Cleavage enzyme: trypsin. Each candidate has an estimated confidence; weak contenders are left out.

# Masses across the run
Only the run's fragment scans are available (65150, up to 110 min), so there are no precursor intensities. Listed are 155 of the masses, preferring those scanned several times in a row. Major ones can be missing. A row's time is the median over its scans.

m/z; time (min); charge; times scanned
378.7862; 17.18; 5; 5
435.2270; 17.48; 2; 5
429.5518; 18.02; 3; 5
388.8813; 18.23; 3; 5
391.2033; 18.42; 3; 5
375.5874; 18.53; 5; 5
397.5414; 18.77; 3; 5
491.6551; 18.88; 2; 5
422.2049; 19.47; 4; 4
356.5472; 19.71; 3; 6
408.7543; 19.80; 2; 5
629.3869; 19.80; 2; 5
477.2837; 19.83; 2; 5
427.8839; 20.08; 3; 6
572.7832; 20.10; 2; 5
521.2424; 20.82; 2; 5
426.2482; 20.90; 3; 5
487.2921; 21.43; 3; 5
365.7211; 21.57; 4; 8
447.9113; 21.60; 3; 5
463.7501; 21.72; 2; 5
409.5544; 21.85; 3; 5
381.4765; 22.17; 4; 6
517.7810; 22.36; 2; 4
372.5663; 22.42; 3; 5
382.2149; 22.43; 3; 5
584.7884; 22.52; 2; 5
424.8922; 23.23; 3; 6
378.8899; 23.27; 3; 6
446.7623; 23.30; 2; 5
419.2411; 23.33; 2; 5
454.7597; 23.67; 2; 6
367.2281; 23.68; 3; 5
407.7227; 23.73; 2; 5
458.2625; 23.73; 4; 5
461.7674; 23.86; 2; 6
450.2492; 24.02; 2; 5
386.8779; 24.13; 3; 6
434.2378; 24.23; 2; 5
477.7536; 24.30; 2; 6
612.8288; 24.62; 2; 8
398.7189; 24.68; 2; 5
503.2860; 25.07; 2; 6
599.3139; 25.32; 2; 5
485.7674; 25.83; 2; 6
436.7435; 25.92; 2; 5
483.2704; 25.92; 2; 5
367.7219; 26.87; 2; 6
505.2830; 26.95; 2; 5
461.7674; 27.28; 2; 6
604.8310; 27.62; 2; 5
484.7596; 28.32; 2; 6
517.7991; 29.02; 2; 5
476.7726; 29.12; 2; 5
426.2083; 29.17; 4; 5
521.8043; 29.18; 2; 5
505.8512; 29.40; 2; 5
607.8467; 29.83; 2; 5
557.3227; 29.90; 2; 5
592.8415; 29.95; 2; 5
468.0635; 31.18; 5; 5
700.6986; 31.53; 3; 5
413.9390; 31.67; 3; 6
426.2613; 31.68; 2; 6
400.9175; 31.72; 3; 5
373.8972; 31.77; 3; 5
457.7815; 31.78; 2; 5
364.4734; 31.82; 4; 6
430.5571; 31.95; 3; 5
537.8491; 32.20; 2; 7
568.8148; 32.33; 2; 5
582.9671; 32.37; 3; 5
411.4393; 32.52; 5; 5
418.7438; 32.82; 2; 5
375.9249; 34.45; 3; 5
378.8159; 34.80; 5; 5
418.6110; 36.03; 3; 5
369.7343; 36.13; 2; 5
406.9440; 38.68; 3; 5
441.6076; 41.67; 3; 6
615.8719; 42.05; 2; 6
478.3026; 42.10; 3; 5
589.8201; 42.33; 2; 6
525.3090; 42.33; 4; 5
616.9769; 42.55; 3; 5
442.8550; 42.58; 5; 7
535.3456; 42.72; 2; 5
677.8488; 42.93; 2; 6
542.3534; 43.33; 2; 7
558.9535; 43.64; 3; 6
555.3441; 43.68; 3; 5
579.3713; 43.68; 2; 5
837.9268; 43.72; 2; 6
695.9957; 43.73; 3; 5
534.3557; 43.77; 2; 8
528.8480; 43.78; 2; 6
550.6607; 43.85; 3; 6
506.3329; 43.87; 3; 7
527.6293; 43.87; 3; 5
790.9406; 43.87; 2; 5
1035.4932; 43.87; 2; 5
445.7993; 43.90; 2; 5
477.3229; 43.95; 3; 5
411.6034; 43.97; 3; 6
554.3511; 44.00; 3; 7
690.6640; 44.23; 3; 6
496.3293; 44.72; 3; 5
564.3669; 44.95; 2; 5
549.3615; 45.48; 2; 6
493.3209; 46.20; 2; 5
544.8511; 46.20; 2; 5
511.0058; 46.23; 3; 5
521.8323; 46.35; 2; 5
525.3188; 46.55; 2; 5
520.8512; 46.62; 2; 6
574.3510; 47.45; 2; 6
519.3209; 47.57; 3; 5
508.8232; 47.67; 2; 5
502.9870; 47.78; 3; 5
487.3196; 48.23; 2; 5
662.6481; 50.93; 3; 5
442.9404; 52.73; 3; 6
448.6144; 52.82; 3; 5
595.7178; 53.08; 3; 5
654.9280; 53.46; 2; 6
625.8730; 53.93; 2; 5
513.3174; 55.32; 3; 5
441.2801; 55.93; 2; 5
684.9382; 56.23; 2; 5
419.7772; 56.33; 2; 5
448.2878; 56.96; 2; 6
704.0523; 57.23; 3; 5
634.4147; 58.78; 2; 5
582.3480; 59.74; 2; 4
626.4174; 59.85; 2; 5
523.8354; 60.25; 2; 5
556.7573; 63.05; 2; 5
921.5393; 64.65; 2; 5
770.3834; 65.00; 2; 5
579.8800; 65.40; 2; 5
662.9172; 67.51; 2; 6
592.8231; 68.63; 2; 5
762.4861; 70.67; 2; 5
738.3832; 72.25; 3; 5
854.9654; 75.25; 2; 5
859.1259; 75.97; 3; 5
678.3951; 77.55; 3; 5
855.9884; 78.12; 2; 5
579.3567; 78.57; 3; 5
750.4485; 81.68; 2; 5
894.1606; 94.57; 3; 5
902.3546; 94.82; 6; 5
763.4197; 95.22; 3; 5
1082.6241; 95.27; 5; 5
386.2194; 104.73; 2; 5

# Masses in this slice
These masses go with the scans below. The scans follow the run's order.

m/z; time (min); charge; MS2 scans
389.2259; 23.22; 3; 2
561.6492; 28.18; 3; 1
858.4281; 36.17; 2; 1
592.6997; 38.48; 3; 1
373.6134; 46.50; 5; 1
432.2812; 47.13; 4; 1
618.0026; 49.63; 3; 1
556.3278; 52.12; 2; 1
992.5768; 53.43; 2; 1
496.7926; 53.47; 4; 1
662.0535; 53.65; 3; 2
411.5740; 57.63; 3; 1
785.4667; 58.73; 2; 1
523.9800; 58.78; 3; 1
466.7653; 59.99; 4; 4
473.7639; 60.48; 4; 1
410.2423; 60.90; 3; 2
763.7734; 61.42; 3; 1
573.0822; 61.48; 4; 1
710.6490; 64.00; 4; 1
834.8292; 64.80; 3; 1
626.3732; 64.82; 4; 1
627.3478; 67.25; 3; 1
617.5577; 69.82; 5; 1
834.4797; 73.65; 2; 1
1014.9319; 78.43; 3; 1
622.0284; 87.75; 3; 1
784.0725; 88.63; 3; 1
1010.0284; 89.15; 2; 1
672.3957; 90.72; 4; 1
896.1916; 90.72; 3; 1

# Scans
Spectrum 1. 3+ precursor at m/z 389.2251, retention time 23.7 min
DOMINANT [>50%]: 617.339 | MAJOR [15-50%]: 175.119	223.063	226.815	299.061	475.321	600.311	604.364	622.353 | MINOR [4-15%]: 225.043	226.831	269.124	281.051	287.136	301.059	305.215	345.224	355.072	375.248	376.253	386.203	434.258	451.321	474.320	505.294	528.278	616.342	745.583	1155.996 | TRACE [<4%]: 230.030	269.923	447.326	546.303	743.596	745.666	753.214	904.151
Suggested sequence: no peptide assigned

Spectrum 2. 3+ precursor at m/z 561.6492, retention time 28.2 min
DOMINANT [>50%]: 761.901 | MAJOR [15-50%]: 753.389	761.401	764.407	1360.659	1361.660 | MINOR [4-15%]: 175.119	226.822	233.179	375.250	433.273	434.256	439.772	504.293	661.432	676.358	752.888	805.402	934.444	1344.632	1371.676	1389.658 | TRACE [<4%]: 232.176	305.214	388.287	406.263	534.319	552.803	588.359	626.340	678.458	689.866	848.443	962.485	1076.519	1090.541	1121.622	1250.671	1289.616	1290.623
Suggested sequence: (tmtpro)-QQ(deam)NEEAAK(tmtpro)R (confidence 50%); (tmtpro)-QQN(deam)EEAAK(tmtpro)R (confidence 25%); (tmtpro)-Q(deam)QNEEAAK(tmtpro)R (confidence 20%)
The doubt is over which residue is modified.
Peaks accounted for under the best match: 175.119: y1 | 678.458: y3 | 375.250: y4 2+ | 439.772: y5 2+ | 504.293: y6 2+ | 1121.622: y7 | 1250.671: y8 | 433.273: b1 | 676.358: b3 | 805.402: b4 | 934.444: b5 | 1076.519: b7 | 661.432: y3-NH3 | 552.803: y7-NH3 2+ | 534.319: a2 | 305.214: intact tag

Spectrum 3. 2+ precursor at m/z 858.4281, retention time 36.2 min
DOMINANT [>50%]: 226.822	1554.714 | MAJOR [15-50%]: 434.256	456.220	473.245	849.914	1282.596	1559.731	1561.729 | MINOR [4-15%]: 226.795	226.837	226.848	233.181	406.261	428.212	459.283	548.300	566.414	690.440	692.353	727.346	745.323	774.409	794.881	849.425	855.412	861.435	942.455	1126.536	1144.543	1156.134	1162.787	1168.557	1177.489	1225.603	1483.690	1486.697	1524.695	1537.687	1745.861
Suggested sequence: (tmtpro)-ENGSYSTTVPNSR (confidence 99%)
Peaks accounted for: 473.245: y4 | 774.409: y7 | 861.435: y8 | 1168.557: y11 | 1282.596: y12 | 434.256: b1 | 548.300: b2 | 692.353: b4 | 855.412: b5 | 942.455: b6 | 1144.543: b8 | 456.220: y4-NH3 | 1126.536: b8-H2O | 1225.603: b9-H2O | 1524.695: b12-NH3 | 406.261: a1 | 849.425: precursor-H2O 2+ | 849.914: precursor-NH3 2+

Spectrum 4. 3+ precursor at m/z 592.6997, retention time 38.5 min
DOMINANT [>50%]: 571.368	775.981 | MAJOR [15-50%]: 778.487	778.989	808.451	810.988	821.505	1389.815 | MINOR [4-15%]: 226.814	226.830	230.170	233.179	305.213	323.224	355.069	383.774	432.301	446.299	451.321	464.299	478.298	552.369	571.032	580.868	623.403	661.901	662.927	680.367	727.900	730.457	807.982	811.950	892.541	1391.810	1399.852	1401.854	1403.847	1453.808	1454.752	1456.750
Suggested sequence: (tmtpro)-M(ox)K(tmtpro)APTATK(tmtpro) (confidence 90%)
Peaks accounted for: 451.321: y1 | 552.369: y2 | 623.403: y3 | 821.505: y5 | 892.541: y6 | 662.927: y7 2+ | 478.298: b3 2+ | 571.368: precursor-CH4SO 3+ | 305.213: intact tag

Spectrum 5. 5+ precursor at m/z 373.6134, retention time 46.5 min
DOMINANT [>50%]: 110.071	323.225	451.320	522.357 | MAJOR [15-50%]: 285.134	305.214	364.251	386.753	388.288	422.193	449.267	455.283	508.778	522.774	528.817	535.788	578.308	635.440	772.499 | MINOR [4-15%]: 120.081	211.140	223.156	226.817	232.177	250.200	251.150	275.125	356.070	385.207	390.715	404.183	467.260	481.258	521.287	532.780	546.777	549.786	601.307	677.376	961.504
Suggested sequence: (tmtpro)-MGSEVFHHLAK(tmtpro) (confidence 99%)
Peaks accounted for: 451.320: y1 | 522.357: y2 | 635.440: y3 | 772.499: y4 | 386.753: y4 2+ | 455.283: y5 2+ | 528.817: y6 2+ | 546.777: b7 2+ | 677.376: y9-H2O 2+ | 223.156: internal-HL-CO | 251.150: internal-HL | 275.125: internal-HH | 285.134: internal-FH | 422.193: internal-FHH | 110.071: imm. H | 120.081: imm. F | 305.214: intact tag

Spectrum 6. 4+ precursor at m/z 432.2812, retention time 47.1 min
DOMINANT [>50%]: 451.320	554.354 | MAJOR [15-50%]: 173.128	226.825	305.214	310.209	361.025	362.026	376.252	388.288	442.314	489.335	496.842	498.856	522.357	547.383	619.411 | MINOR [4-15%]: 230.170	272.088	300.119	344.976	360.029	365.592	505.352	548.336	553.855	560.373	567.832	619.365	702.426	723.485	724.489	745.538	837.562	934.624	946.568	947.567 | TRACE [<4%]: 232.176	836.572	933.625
Suggested sequence: (tmtpro)-AIAK(tmtpro)DPAK(tmtpro) (confidence 99%)
Peaks accounted for: 451.320: y1 | 522.357: y2 | 619.411: y3 | 310.209: y3 2+ | 376.252: b1 | 489.335: b2 | 560.373: b3 | 496.842: b4 2+ | 554.354: b5 2+ | 548.336: internal-K(tmtpro)D | 305.214: intact tag

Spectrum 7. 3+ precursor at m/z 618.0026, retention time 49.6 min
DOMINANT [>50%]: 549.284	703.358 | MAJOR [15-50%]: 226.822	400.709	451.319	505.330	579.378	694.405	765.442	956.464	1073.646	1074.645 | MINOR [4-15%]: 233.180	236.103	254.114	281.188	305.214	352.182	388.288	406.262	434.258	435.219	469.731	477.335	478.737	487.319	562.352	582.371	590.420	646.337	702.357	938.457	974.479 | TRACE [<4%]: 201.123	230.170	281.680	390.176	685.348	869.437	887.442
Suggested sequence: (tmtpro)-EDPGPSSLADQK(tmtpro) (confidence 99%)
Peaks accounted for: 451.319: y1 | 579.378: y2 | 694.405: y3 | 765.442: y4 | 434.258: b1 | 549.284: b2 | 646.337: b3 | 703.358: b4 | 887.442: b6 | 974.479: b7 | 562.352: y2-NH3 | 281.680: y2-NH3 2+ | 685.348: b4-H2O | 869.437: b6-H2O | 956.464: b7-H2O | 406.262: a1 | 201.123: internal-SL | 305.214: intact tag

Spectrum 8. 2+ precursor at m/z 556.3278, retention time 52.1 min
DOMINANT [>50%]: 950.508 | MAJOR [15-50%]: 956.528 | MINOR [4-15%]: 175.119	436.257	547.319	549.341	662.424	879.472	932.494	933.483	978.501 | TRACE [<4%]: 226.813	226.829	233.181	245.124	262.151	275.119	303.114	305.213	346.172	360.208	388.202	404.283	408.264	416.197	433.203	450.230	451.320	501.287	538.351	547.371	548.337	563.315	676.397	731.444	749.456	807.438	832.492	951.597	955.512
Suggested sequence: (tmtpro)-MIISTSR (confidence 99%)
Peaks accounted for: 175.119: y1 | 262.151: y2 | 450.230: y4 | 563.315: y5 | 676.397: y6 | 436.257: b1 | 549.341: b2 | 662.424: b3 | 749.456: b4 | 245.124: y2-NH3 | 346.172: y3-NH3 | 433.203: y4-NH3 | 731.444: b4-H2O | 832.492: b5-H2O | 408.264: a1 | 547.319: precursor-H2O 2+ | 305.213: intact tag

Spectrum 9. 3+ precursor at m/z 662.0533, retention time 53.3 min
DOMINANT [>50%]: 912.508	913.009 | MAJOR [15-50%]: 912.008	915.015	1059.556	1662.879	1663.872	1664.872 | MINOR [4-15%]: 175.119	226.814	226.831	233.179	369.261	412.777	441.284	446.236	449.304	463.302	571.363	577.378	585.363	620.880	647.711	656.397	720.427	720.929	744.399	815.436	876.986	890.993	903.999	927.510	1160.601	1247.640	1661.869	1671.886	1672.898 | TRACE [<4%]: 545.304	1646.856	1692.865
Suggested sequence: (tmtpro)-K(tmtpro)STPFAAQVAAER (confidence 99%)
Peaks accounted for: 175.119: y1 | 446.236: y4 | 545.304: y5 | 744.399: y7 | 815.436: y8 | 1059.556: y10 | 1160.601: y11 | 1247.640: y12 | 369.261: b1 2+ | 412.777: b2 2+ | 463.302: b3 2+ | 585.363: b5 2+ | 620.880: b6 2+ | 656.397: b7 2+ | 720.427: b8 2+ | 720.929: b8 2+ isotope

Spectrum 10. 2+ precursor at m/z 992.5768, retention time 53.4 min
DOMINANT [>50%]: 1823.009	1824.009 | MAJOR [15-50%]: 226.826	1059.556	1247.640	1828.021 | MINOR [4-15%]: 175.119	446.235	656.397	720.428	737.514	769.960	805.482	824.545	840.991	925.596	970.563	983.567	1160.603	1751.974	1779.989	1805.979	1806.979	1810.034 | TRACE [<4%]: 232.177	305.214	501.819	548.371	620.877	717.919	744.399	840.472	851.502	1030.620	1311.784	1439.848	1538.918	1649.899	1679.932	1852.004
The same neutral mass as scan 9, in a different charge state and at about the same time. Recurring here: that scan's b7 2+, b8 2+, y1, y4, y7, y10, y11 and y12.
Suggested sequence: (tmtpro)-K(tmtpro)STPFAAQVAAER (confidence 99%)
Peaks accounted for: 175.119: y1 | 446.235: y4 | 744.399: y7 | 1059.556: y10 | 1160.603: y11 | 1247.640: y12 | 737.514: b1 | 824.545: b2 | 925.596: b3 | 620.877: b6 2+ | 1311.784: b7 | 656.397: b7 2+ | 1439.848: b8 | 720.428: b8 2+ | 1538.918: b9 | 769.960: b9 2+ | 805.482: b10 2+ | 840.991: b11 2+ | 1810.034: b12 | 983.567: precursor-H2O 2+ | 305.214: intact tag

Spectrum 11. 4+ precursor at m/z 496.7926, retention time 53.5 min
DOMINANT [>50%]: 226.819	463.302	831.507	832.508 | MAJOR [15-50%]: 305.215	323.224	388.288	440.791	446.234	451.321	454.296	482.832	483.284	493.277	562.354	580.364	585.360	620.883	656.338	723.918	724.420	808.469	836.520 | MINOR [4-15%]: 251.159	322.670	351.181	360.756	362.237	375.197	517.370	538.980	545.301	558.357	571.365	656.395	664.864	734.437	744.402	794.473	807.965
Same neutral mass as scan 10, in a different charge state and at about the same time. Shared peaks include that scan's b6 2+, b7 2+, y4 and y7.
Suggested sequence: (tmtpro)-K(tmtpro)STPFAAQVAAER (confidence 99%)
Peaks accounted for: 375.197: y3 | 446.234: y4 | 545.301: y5 | 744.402: y7 | 463.302: b3 2+ | 585.360: b5 2+ | 620.883: b6 2+ | 656.395: b7 2+ | 656.338: y6-NH3 | 454.296: b3-H2O 2+ | 305.215: intact tag

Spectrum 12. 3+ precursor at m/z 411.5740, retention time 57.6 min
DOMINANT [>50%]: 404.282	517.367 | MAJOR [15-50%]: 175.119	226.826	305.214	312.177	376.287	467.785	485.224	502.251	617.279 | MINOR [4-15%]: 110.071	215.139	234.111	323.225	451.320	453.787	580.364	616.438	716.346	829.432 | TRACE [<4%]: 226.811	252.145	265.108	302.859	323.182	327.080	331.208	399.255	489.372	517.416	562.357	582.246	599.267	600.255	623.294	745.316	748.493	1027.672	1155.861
Suggested sequence: (tmtpro)-VLVDW(kyn)HR (confidence 90%)
Peaks accounted for: 175.119: y1 | 312.177: y2 | 502.251: y3 | 617.279: y4 | 716.346: y5 | 829.432: y6 | 404.282: b1 | 517.367: b2 | 616.438: b3 | 485.224: y3-NH3 | 599.267: y4-H2O | 600.255: y4-NH3 | 376.287: a1 | 489.372: a2 | 110.071: imm. H | 305.214: intact tag

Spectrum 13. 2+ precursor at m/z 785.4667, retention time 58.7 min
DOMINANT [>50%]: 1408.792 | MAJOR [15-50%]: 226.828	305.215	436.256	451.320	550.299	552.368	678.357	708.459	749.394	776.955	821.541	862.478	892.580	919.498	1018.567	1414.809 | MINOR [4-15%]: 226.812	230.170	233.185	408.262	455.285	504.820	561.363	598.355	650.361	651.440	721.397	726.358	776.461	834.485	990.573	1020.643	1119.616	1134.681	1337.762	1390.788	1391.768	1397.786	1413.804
Suggested sequence: (tmtpro)-MNQALGVTK(tmtpro) (confidence 99%)
Peaks accounted for: 451.320: y1 | 552.368: y2 | 651.440: y3 | 708.459: y4 | 821.541: y5 | 892.580: y6 | 1020.643: y7 | 1134.681: y8 | 436.256: b1 | 550.299: b2 | 678.357: b3 | 749.394: b4 | 862.478: b5 | 919.498: b6 | 1018.567: b7 | 1119.616: b8 | 408.262: a1 | 650.361: a3 | 721.397: a4 | 834.485: a5 | 990.573: a7 | 776.461: precursor-H2O 2+ | 776.955: precursor-NH3 2+ | 305.215: intact tag

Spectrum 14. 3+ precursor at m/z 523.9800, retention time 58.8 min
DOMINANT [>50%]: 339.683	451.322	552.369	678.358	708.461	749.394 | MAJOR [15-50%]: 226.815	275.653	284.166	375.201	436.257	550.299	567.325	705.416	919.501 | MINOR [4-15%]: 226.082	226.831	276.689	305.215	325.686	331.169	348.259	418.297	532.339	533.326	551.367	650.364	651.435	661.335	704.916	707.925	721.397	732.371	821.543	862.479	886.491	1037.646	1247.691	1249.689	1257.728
The same neutral mass as scan 13, in a different charge state and at about the same time. The peaks in common include that scan's b4, b5, b6, y1, y2, y3, y4 and y5.
Suggested sequence: (tmtpro)-MNQALGVTK(tmtpro) (confidence 99%)
Peaks accounted for: 451.322: y1 | 552.369: y2 | 276.689: y2 2+ | 651.435: y3 | 708.461: y4 | 821.543: y5 | 436.257: b1 | 550.299: b2 | 678.358: b3 | 749.394: b4 | 862.479: b5 | 919.501: b6 | 661.335: b3-NH3 | 732.371: b4-NH3 | 650.364: a3 | 721.397: a4 | 305.215: intact tag

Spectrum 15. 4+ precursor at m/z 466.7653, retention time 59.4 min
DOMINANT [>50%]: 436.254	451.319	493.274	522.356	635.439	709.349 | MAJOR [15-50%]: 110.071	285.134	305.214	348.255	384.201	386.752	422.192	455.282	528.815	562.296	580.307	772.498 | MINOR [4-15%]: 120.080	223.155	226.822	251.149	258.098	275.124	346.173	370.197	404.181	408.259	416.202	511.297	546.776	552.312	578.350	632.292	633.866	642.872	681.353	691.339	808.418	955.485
The same neutral mass as scan 5, at another charge, but 13 min later. The peaks in common include that scan's b7 2+, y1, y2, y3, y4, y4 2+, y5 2+ and y6 2+.
Suggested sequence: (tmtpro)-MGSEVFHHLAK(tmtpro) (confidence 99%)
Peaks accounted for: 451.319: y1 | 522.356: y2 | 635.439: y3 | 772.498: y4 | 386.752: y4 2+ | 455.282: y5 2+ | 528.815: y6 2+ | 578.350: y7 2+ | 642.872: y8 2+ | 436.254: b1 | 493.274: b2 | 580.307: b3 | 709.349: b4 | 808.418: b5 | 955.485: b6 | 546.776: b7 2+ | 633.866: y8-H2O 2+ | 562.296: b3-H2O | 691.339: b4-H2O | 408.259: a1 | 552.312: a3 | 681.353: a4 | 223.155: internal-HL-CO | 251.149: internal-HL | 275.124: internal-HH | 285.134: internal-FH | 384.201: internal-VFH | 422.192: internal-FHH | 110.071: imm. H | 120.080: imm. F | 305.214: intact tag

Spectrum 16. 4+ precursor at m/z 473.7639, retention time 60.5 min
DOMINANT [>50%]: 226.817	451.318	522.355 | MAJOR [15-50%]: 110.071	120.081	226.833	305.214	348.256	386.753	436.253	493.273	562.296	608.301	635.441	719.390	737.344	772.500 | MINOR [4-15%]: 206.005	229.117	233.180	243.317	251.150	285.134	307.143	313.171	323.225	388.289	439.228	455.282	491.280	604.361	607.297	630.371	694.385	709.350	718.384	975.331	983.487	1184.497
Relative to scan 15, the neutral mass is about 27.99 Da heavier. Recurring here: scan 15's b1, b2, y1, y2, y3, y4, y4 2+ and y5 2+. Moved by the same mass: scan 15's b3 to 608.301, b4 to 737.344, b6 to 983.487.
Suggested sequence: (tmtpro)-MGS(fo)EVFHHLAK(tmtpro) (confidence 90%)
Peaks accounted for: 451.318: y1 | 522.355: y2 | 635.441: y3 | 772.500: y4 | 386.753: y4 2+ | 455.282: y5 2+ | 436.253: b1 | 493.273: b2 | 608.301: b3 | 737.344: b4 | 983.487: b6 | 709.350: a4 | 229.117: internal-EV | 251.150: internal-HL | 285.134: internal-FH | 110.071: imm. H | 120.081: imm. F | 305.214: intact tag

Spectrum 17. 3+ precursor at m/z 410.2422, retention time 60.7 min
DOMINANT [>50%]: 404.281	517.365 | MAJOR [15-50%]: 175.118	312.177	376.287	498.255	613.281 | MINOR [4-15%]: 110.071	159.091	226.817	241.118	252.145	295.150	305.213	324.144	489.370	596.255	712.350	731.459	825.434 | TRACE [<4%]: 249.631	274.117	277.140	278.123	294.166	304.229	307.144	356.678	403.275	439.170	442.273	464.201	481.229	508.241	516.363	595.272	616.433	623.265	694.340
Against scan 12, the neutral mass is about 4.00 Da lighter. The peaks in common include that scan's b1, b2, b3, y1 and y2. Shifted by that mass: that scan's y3 to 498.255, y4 to 613.281, y5 to 712.350, y6 to 825.434.
Suggested sequence: (tmtpro)-VLVDWHR (confidence 99%)
Peaks accounted for: 175.118: y1 | 312.177: y2 | 498.255: y3 | 249.631: y3 2+ | 613.281: y4 | 307.144: y4 2+ | 712.350: y5 | 356.678: y5 2+ | 825.434: y6 | 404.281: b1 | 517.365: b2 | 616.433: b3 | 731.459: b4 | 294.166: y2-H2O | 295.150: y2-NH3 | 481.229: y3-NH3 | 241.118: y3-NH3 2+ | 595.272: y4-H2O | 596.255: y4-NH3 | 694.340: y5-H2O | 376.287: a1 | 489.370: a2 | 324.144: internal-WH | 439.170: internal-DWH | 110.071: imm. H | 159.091: imm. W | 305.213: intact tag

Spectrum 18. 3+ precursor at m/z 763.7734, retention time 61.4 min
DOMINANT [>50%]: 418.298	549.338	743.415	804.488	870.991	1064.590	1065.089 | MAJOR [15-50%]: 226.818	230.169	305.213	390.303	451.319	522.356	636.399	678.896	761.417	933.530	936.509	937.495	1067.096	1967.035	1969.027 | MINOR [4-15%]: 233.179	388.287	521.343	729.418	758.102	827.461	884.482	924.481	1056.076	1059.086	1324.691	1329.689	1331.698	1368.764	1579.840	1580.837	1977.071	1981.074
Suggested sequence: (tmtpro)-LMPDYK(tmtpro)EPANAK(tmtpro) (confidence 99%)
Peaks accounted for: 451.319: y1 | 522.356: y2 | 636.399: y3 | 804.488: y5 | 933.530: y6 | 870.991: y10 2+ | 936.509: y11 2+ | 418.298: b1 | 549.338: b2 | 761.417: b4 | 924.481: b5 | 678.896: b6 2+ | 743.415: b7 2+ | 827.461: b9 2+ | 884.482: b10 2+ | 390.303: a1 | 521.343: a2 | 758.102: precursor-NH3 3+ | 937.495: internal-PDYK(tmtpro)E | 305.213: intact tag

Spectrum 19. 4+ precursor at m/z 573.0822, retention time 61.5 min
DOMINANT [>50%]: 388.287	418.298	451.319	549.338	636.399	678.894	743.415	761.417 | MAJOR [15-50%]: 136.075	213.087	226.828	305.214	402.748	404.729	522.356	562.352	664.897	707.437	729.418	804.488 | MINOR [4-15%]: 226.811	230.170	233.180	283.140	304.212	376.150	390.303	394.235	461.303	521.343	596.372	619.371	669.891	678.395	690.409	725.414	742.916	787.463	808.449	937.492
The same neutral mass as scan 18, in a different charge state and at about the same time. Recurring here: that scan's b2, b4, b6 2+, b7 2+, y1, y2, y3 and y5.
Suggested sequence: (tmtpro)-LMPDYK(tmtpro)EPANAK(tmtpro) (confidence 99%)
Peaks accounted for: 451.319: y1 | 522.356: y2 | 636.399: y3 | 707.437: y4 | 804.488: y5 | 402.748: y5 2+ | 418.298: b1 | 549.338: b2 | 761.417: b4 | 678.894: b6 2+ | 743.415: b7 2+ | 619.371: y3-NH3 | 690.409: y4-NH3 | 787.463: y5-NH3 | 394.235: y5-NH3 2+ | 669.891: b6-H2O 2+ | 390.303: a1 | 521.343: a2 | 213.087: internal-PD | 283.140: internal-PAN | 376.150: internal-PDY | 562.352: internal-K(tmtpro)E | 596.372: internal-YK(tmtpro) | 725.414: internal-YK(tmtpro)E | 808.449: internal-PDYK(tmtpro) | 937.492: internal-PDYK(tmtpro)E | 136.075: imm. Y | 305.214: intact tag

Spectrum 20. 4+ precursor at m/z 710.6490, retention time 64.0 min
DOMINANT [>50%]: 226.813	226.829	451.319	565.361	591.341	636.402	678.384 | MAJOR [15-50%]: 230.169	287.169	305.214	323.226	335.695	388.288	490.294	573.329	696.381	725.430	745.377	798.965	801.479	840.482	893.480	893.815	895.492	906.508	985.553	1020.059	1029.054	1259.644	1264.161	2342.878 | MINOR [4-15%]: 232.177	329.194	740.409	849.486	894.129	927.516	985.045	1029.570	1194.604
Suggested sequence: (tmtpro)-NATPITN(deam)K(tmtpro)FTNTSGFANK(tmtpro) (confidence 95%)
Peaks accounted for: 451.319: y1 | 565.361: y2 | 636.402: y3 | 840.482: y5 | 927.516: y6 | 1020.059: y13 2+ | 490.294: b2 | 591.341: b3 | 801.479: b5 | 725.430: b8 2+ | 798.965: b9 2+ | 849.486: b10 2+ | 906.508: b11 2+ | 1029.054: b14 2+ | 573.329: b3-H2O | 305.214: intact tag

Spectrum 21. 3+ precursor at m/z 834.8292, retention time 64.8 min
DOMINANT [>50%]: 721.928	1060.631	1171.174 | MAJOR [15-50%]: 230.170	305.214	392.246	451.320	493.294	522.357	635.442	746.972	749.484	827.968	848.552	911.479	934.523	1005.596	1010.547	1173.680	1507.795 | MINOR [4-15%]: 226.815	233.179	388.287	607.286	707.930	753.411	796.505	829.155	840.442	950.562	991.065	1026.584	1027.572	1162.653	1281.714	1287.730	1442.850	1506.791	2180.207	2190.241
Suggested sequence: (tmtpro)-STPYSAVK(tmtpro)PDVNLAK(tmtpro) (confidence 99%)
Peaks accounted for: 451.320: y1 | 522.357: y2 | 635.442: y3 | 749.484: y4 | 848.552: y5 | 1060.631: y7 | 746.972: y8 2+ | 796.505: y9 2+ | 1005.596: y13 2+ | 392.246: b1 | 493.294: b2 | 753.411: b4 | 840.442: b5 | 911.479: b6 | 1010.547: b7 | 1442.850: b8 | 721.928: b8 2+ | 827.968: b10 2+ | 934.523: b12 2+ | 991.065: b13 2+ | 1026.584: b14 2+ | 829.155: precursor-NH3 3+ | 950.562: internal-PYSAVK(tmtpro) | 305.214: intact tag

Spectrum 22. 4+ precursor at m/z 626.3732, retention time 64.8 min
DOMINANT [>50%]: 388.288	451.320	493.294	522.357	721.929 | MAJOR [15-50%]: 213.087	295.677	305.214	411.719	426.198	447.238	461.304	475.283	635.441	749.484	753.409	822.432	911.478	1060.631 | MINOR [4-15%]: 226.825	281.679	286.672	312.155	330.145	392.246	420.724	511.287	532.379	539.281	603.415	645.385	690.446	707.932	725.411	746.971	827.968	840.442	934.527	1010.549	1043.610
The same neutral mass as scan 21, in a different charge state and at about the same time. The peaks in common include that scan's b10 2+, b12 2+, y1, y2, y3, y4, y7 and y8 2+.
Suggested sequence: (tmtpro)-STPYSAVK(tmtpro)PDVNLAK(tmtpro) (confidence 99%)
Peaks accounted for: 451.320: y1 | 522.357: y2 | 635.441: y3 | 749.484: y4 | 1060.631: y7 | 746.971: y8 2+ | 392.246: b1 | 493.294: b2 | 753.409: b4 | 840.442: b5 | 911.478: b6 | 1010.549: b7 | 721.929: b8 2+ | 827.968: b10 2+ | 934.527: b12 2+ | 1043.610: y7-NH3 | 475.283: b2-H2O | 822.432: b5-H2O | 725.411: a4 | 213.087: internal-PD | 312.155: internal-PDV | 426.198: internal-PDVN | 532.379: internal-VK(tmtpro) | 539.281: internal-PDVNL | 603.415: internal-AVK(tmtpro) | 645.385: internal-K(tmtpro)PD | 690.446: internal-SAVK(tmtpro) | 305.214: intact tag

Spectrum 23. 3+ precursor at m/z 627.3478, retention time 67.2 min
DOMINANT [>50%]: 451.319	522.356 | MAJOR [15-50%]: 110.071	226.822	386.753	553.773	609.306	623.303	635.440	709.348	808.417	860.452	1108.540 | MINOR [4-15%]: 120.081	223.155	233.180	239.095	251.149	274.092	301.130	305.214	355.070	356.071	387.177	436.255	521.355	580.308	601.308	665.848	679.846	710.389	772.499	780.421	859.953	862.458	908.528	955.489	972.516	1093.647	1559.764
Relative to scan 15, this peptide measures about 15.99 Da heavier. Shared peaks include that scan's b4, b5, b6, y1, y2, y3, y4 and y4 2+.
Suggested sequence: (tmtpro)-MGSEVFH(ox)HLAK(tmtpro) (confidence 90%)
Peaks accounted for: 451.319: y1 | 522.356: y2 | 635.440: y3 | 772.499: y4 | 386.753: y4 2+ | 436.255: b1 | 580.308: b3 | 709.348: b4 | 808.417: b5 | 955.489: b6 | 1108.540: b7 | 623.303: b8 2+ | 679.846: b9 2+ | 908.528: y5-NH3 | 780.421: a5 | 223.155: internal-HL-CO | 251.149: internal-HL | 301.130: internal-FH(ox) | 110.071: imm. H | 120.081: imm. F | 305.214: intact tag

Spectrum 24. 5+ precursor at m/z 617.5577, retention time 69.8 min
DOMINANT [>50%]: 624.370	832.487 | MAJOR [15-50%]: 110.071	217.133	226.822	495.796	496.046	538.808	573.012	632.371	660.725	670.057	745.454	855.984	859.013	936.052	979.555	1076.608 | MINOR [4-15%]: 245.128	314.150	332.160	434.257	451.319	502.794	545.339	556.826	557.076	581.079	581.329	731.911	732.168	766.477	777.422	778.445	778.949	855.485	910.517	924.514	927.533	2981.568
Suggested sequence: (tmtpro)-EGRPIK(tmtpro)IEANPGHPFSISGLSIR (confidence 90%)
Peaks accounted for: 545.339: y5 | 632.371: y6 | 745.454: y7 | 832.487: y8 | 979.555: y9 | 1076.608: y10 | 538.808: y10 2+ | 434.257: b1 | 766.477: b8 2+ | 859.013: b10 2+ | 573.012: b10 3+ | 936.052: b12 2+ | 624.370: b12 3+ | 670.057: b13 3+ | 927.533: b12-NH3 2+ | 217.133: internal-PF-CO | 245.128: internal-PF | 314.150: internal-PFS-H2O | 332.160: internal-PFS | 110.071: imm. H

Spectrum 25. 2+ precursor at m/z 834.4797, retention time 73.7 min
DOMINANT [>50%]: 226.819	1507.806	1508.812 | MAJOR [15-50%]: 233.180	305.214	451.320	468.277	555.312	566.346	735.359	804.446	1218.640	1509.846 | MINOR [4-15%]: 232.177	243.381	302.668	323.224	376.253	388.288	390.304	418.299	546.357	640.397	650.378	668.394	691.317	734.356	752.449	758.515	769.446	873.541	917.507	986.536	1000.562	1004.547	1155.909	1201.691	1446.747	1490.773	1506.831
Suggested sequence: (tmtpro)-YSITFSVDK(tmtpro) (confidence 95%)
Peaks accounted for: 451.320: y1 | 566.346: y2 | 752.449: y4 | 1000.562: y6 | 468.277: b1 | 555.312: b2 | 668.394: b3 | 769.446: b4 | 650.378: b3-H2O | 640.397: a3 | 305.214: intact tag

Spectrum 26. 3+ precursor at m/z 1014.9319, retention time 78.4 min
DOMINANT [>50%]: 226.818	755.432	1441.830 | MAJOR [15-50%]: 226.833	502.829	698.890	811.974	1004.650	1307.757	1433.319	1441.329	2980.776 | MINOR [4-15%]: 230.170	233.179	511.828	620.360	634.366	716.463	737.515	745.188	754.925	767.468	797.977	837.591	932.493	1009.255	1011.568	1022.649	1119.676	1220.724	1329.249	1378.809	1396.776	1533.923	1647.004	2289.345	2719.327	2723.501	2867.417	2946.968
Suggested sequence: (tmtpro)-K(tmtpro)VADNMELILSTDK(tmtpro)GQVIR (confidence 99%)
Peaks accounted for: 1004.650: y6 | 502.829: y6 2+ | 1119.676: y7 | 1220.724: y8 | 1307.757: y9 | 1533.923: y11 | 767.468: y11 2+ | 1647.004: y12 | 737.515: b1 | 1022.649: b4 | 511.828: b4 2+ | 634.366: b6 2+ | 1396.776: b7 | 698.890: b7 2+ | 755.432: b8 2+ | 811.974: b9 2+ | 1009.255: precursor-NH3 3+

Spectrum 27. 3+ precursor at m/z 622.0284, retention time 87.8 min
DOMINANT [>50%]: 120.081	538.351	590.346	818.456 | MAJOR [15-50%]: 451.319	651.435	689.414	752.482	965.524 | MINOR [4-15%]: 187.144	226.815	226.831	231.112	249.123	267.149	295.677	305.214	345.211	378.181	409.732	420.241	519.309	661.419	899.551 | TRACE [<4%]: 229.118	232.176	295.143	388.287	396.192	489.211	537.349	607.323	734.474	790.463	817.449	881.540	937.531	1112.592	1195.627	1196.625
Suggested sequence: (tmtpro)-DVAVEFFTLSK(tmtpro) (confidence 99%)
Peaks accounted for: 451.319: y1 | 538.351: y2 | 651.435: y3 | 752.482: y4 | 899.551: y5 | 420.241: b1 | 519.309: b2 | 590.346: b3 | 689.414: b4 | 818.456: b5 | 965.524: b6 | 1112.592: b7 | 734.474: y4-H2O | 881.540: y5-H2O | 1195.627: b8-H2O | 661.419: a4 | 790.463: a5 | 937.531: a6 | 229.118: internal-VE | 231.112: internal-FT-H2O | 249.123: internal-FT | 267.149: internal-FF-CO | 295.143: internal-FF | 378.181: internal-FFT-H2O | 396.192: internal-FFT | 120.081: imm. F | 305.214: intact tag | 1196.625: b8-H2O isotope

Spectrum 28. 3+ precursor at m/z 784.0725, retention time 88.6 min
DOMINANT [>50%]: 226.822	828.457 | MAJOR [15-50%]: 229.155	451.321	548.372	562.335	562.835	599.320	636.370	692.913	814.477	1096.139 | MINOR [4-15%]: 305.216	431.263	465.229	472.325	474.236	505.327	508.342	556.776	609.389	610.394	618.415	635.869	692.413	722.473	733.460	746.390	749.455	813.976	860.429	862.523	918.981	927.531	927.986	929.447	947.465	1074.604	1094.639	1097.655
Suggested sequence: (tmtpro)-MYFNSVTEFVPGSDLALR (confidence 90%)
Peaks accounted for: 472.325: y4 | 828.457: y8 | 927.531: y9 | 1074.604: y10 | 599.320: b2 | 746.390: b3 | 860.429: b4 | 947.465: b5 | 929.447: b5-H2O | 305.216: intact tag

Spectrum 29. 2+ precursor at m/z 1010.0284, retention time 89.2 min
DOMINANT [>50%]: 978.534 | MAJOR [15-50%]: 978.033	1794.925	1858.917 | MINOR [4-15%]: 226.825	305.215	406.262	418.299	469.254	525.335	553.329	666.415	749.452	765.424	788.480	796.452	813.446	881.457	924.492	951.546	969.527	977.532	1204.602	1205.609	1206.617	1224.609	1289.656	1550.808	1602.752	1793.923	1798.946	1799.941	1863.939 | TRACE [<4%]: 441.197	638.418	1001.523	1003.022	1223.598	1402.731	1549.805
Suggested sequence: (tmtpro)-LGASYPSN(deam)GGIIDFFR (confidence 70%)
Peaks accounted for: 469.254: y3 | 924.492: y8 | 1223.598: y11 | 418.299: b1 | 796.452: b5 | 1550.808: b13 | 1205.609: y11-H2O | 1001.523: precursor-NH3 2+ | 305.215: intact tag | 1206.617: y11-H2O isotope | 1224.609: y11 isotope

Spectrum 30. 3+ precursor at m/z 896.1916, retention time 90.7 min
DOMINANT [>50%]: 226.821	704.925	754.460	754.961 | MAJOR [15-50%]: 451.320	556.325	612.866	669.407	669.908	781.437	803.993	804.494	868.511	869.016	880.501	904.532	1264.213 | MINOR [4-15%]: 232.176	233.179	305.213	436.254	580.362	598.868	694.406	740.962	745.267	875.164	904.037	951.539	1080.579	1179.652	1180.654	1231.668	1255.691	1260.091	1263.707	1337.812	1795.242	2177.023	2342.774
Suggested sequence: (tmtpro)-MNK(tmtpro)EILAVVEAVSNEK(tmtpro) (confidence 99%)
Peaks accounted for: 451.320: y1 | 580.362: y2 | 694.406: y3 | 781.437: y4 | 880.501: y5 | 951.539: y6 | 1080.579: y7 | 1179.652: y8 | 436.254: b1 | 556.325: b4 2+ | 612.866: b5 2+ | 1337.812: b6 | 669.407: b6 2+ | 704.925: b7 2+ | 754.460: b8 2+ | 803.993: b9 2+ | 868.511: b10 2+ | 904.037: b11 2+ | 305.213: intact tag | 669.908: b6 2+ isotope | 754.961: b8 2+ isotope | 804.494: b9 2+ isotope | 869.016: b10 2+ isotope | 904.532: b11 2+ isotope | 1180.654: y8 isotope

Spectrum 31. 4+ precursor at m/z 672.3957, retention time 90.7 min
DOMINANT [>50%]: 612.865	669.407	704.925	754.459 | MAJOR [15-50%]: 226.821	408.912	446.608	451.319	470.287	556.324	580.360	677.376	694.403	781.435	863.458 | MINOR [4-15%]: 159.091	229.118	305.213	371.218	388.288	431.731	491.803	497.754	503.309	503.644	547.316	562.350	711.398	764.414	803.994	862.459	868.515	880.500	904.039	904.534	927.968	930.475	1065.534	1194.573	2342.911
Same neutral mass as scan 30, in a different charge state and at about the same time. Recurring here: that scan's b9 2+, b10 2+, b11 2+, y1, y2, y3, y4 and y5.
Suggested sequence: (tmtpro)-MNK(tmtpro)EILAVVEAVSNEK(tmtpro) (confidence 99%)
Peaks accounted for: 451.319: y1 | 580.360: y2 | 694.403: y3 | 781.435: y4 | 880.500: y5 | 491.803: b3 2+ | 556.324: b4 2+ | 612.865: b5 2+ | 669.407: b6 2+ | 704.925: b7 2+ | 754.459: b8 2+ | 803.994: b9 2+ | 868.515: b10 2+ | 904.039: b11 2+ | 562.350: y2-H2O | 677.376: y3-NH3 | 764.414: y4-NH3 | 547.316: b4-H2O 2+ | 229.118: internal-VE | 305.213: intact tag | 904.534: b11 2+ isotope

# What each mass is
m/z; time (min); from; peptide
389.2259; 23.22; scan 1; unlabelled
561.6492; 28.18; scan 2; (tmtpro)-QQ(deam)NEEAAK(tmtpro)R (site uncertain)
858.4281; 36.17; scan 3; (tmtpro)-ENGSYSTTVPNSR
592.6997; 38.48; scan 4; (tmtpro)-M(ox)K(tmtpro)APTATK(tmtpro)
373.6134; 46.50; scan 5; (tmtpro)-MGSEVFHHLAK(tmtpro)
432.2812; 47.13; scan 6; (tmtpro)-AIAK(tmtpro)DPAK(tmtpro)
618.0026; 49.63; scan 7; (tmtpro)-EDPGPSSLADQK(tmtpro)
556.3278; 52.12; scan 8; (tmtpro)-MIISTSR
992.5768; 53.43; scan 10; (tmtpro)-K(tmtpro)STPFAAQVAAER
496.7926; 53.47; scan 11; (tmtpro)-K(tmtpro)STPFAAQVAAER
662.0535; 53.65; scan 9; (tmtpro)-K(tmtpro)STPFAAQVAAER
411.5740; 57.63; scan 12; (tmtpro)-VLVDW(kyn)HR
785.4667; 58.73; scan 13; (tmtpro)-MNQALGVTK(tmtpro)
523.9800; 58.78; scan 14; (tmtpro)-MNQALGVTK(tmtpro)
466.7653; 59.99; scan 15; (tmtpro)-MGSEVFHHLAK(tmtpro)
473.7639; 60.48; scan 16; (tmtpro)-MGS(fo)EVFHHLAK(tmtpro)
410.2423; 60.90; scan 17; (tmtpro)-VLVDWHR
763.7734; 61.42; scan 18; (tmtpro)-LMPDYK(tmtpro)EPANAK(tmtpro)
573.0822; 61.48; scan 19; (tmtpro)-LMPDYK(tmtpro)EPANAK(tmtpro)
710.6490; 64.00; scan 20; (tmtpro)-NATPITN(deam)K(tmtpro)FTNTSGFANK(tmtpro)
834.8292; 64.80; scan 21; (tmtpro)-STPYSAVK(tmtpro)PDVNLAK(tmtpro)
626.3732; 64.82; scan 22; (tmtpro)-STPYSAVK(tmtpro)PDVNLAK(tmtpro)
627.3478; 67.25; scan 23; (tmtpro)-MGSEVFH(ox)HLAK(tmtpro)
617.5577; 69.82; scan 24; (tmtpro)-EGRPIK(tmtpro)IEANPGHPFSISGLSIR
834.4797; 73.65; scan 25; (tmtpro)-YSITFSVDK(tmtpro)
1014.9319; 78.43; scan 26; (tmtpro)-K(tmtpro)VADNMELILSTDK(tmtpro)GQVIR
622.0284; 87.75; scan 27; (tmtpro)-DVAVEFFTLSK(tmtpro)
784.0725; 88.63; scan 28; (tmtpro)-MYFNSVTEFVPGSDLALR
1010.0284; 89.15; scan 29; (tmtpro)-LGASYPSN(deam)GGIIDFFR (uncertain)
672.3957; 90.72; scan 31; (tmtpro)-MNK(tmtpro)EILAVVEAVSNEK(tmtpro)
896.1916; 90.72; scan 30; (tmtpro)-MNK(tmtpro)EILAVVEAVSNEK(tmtpro)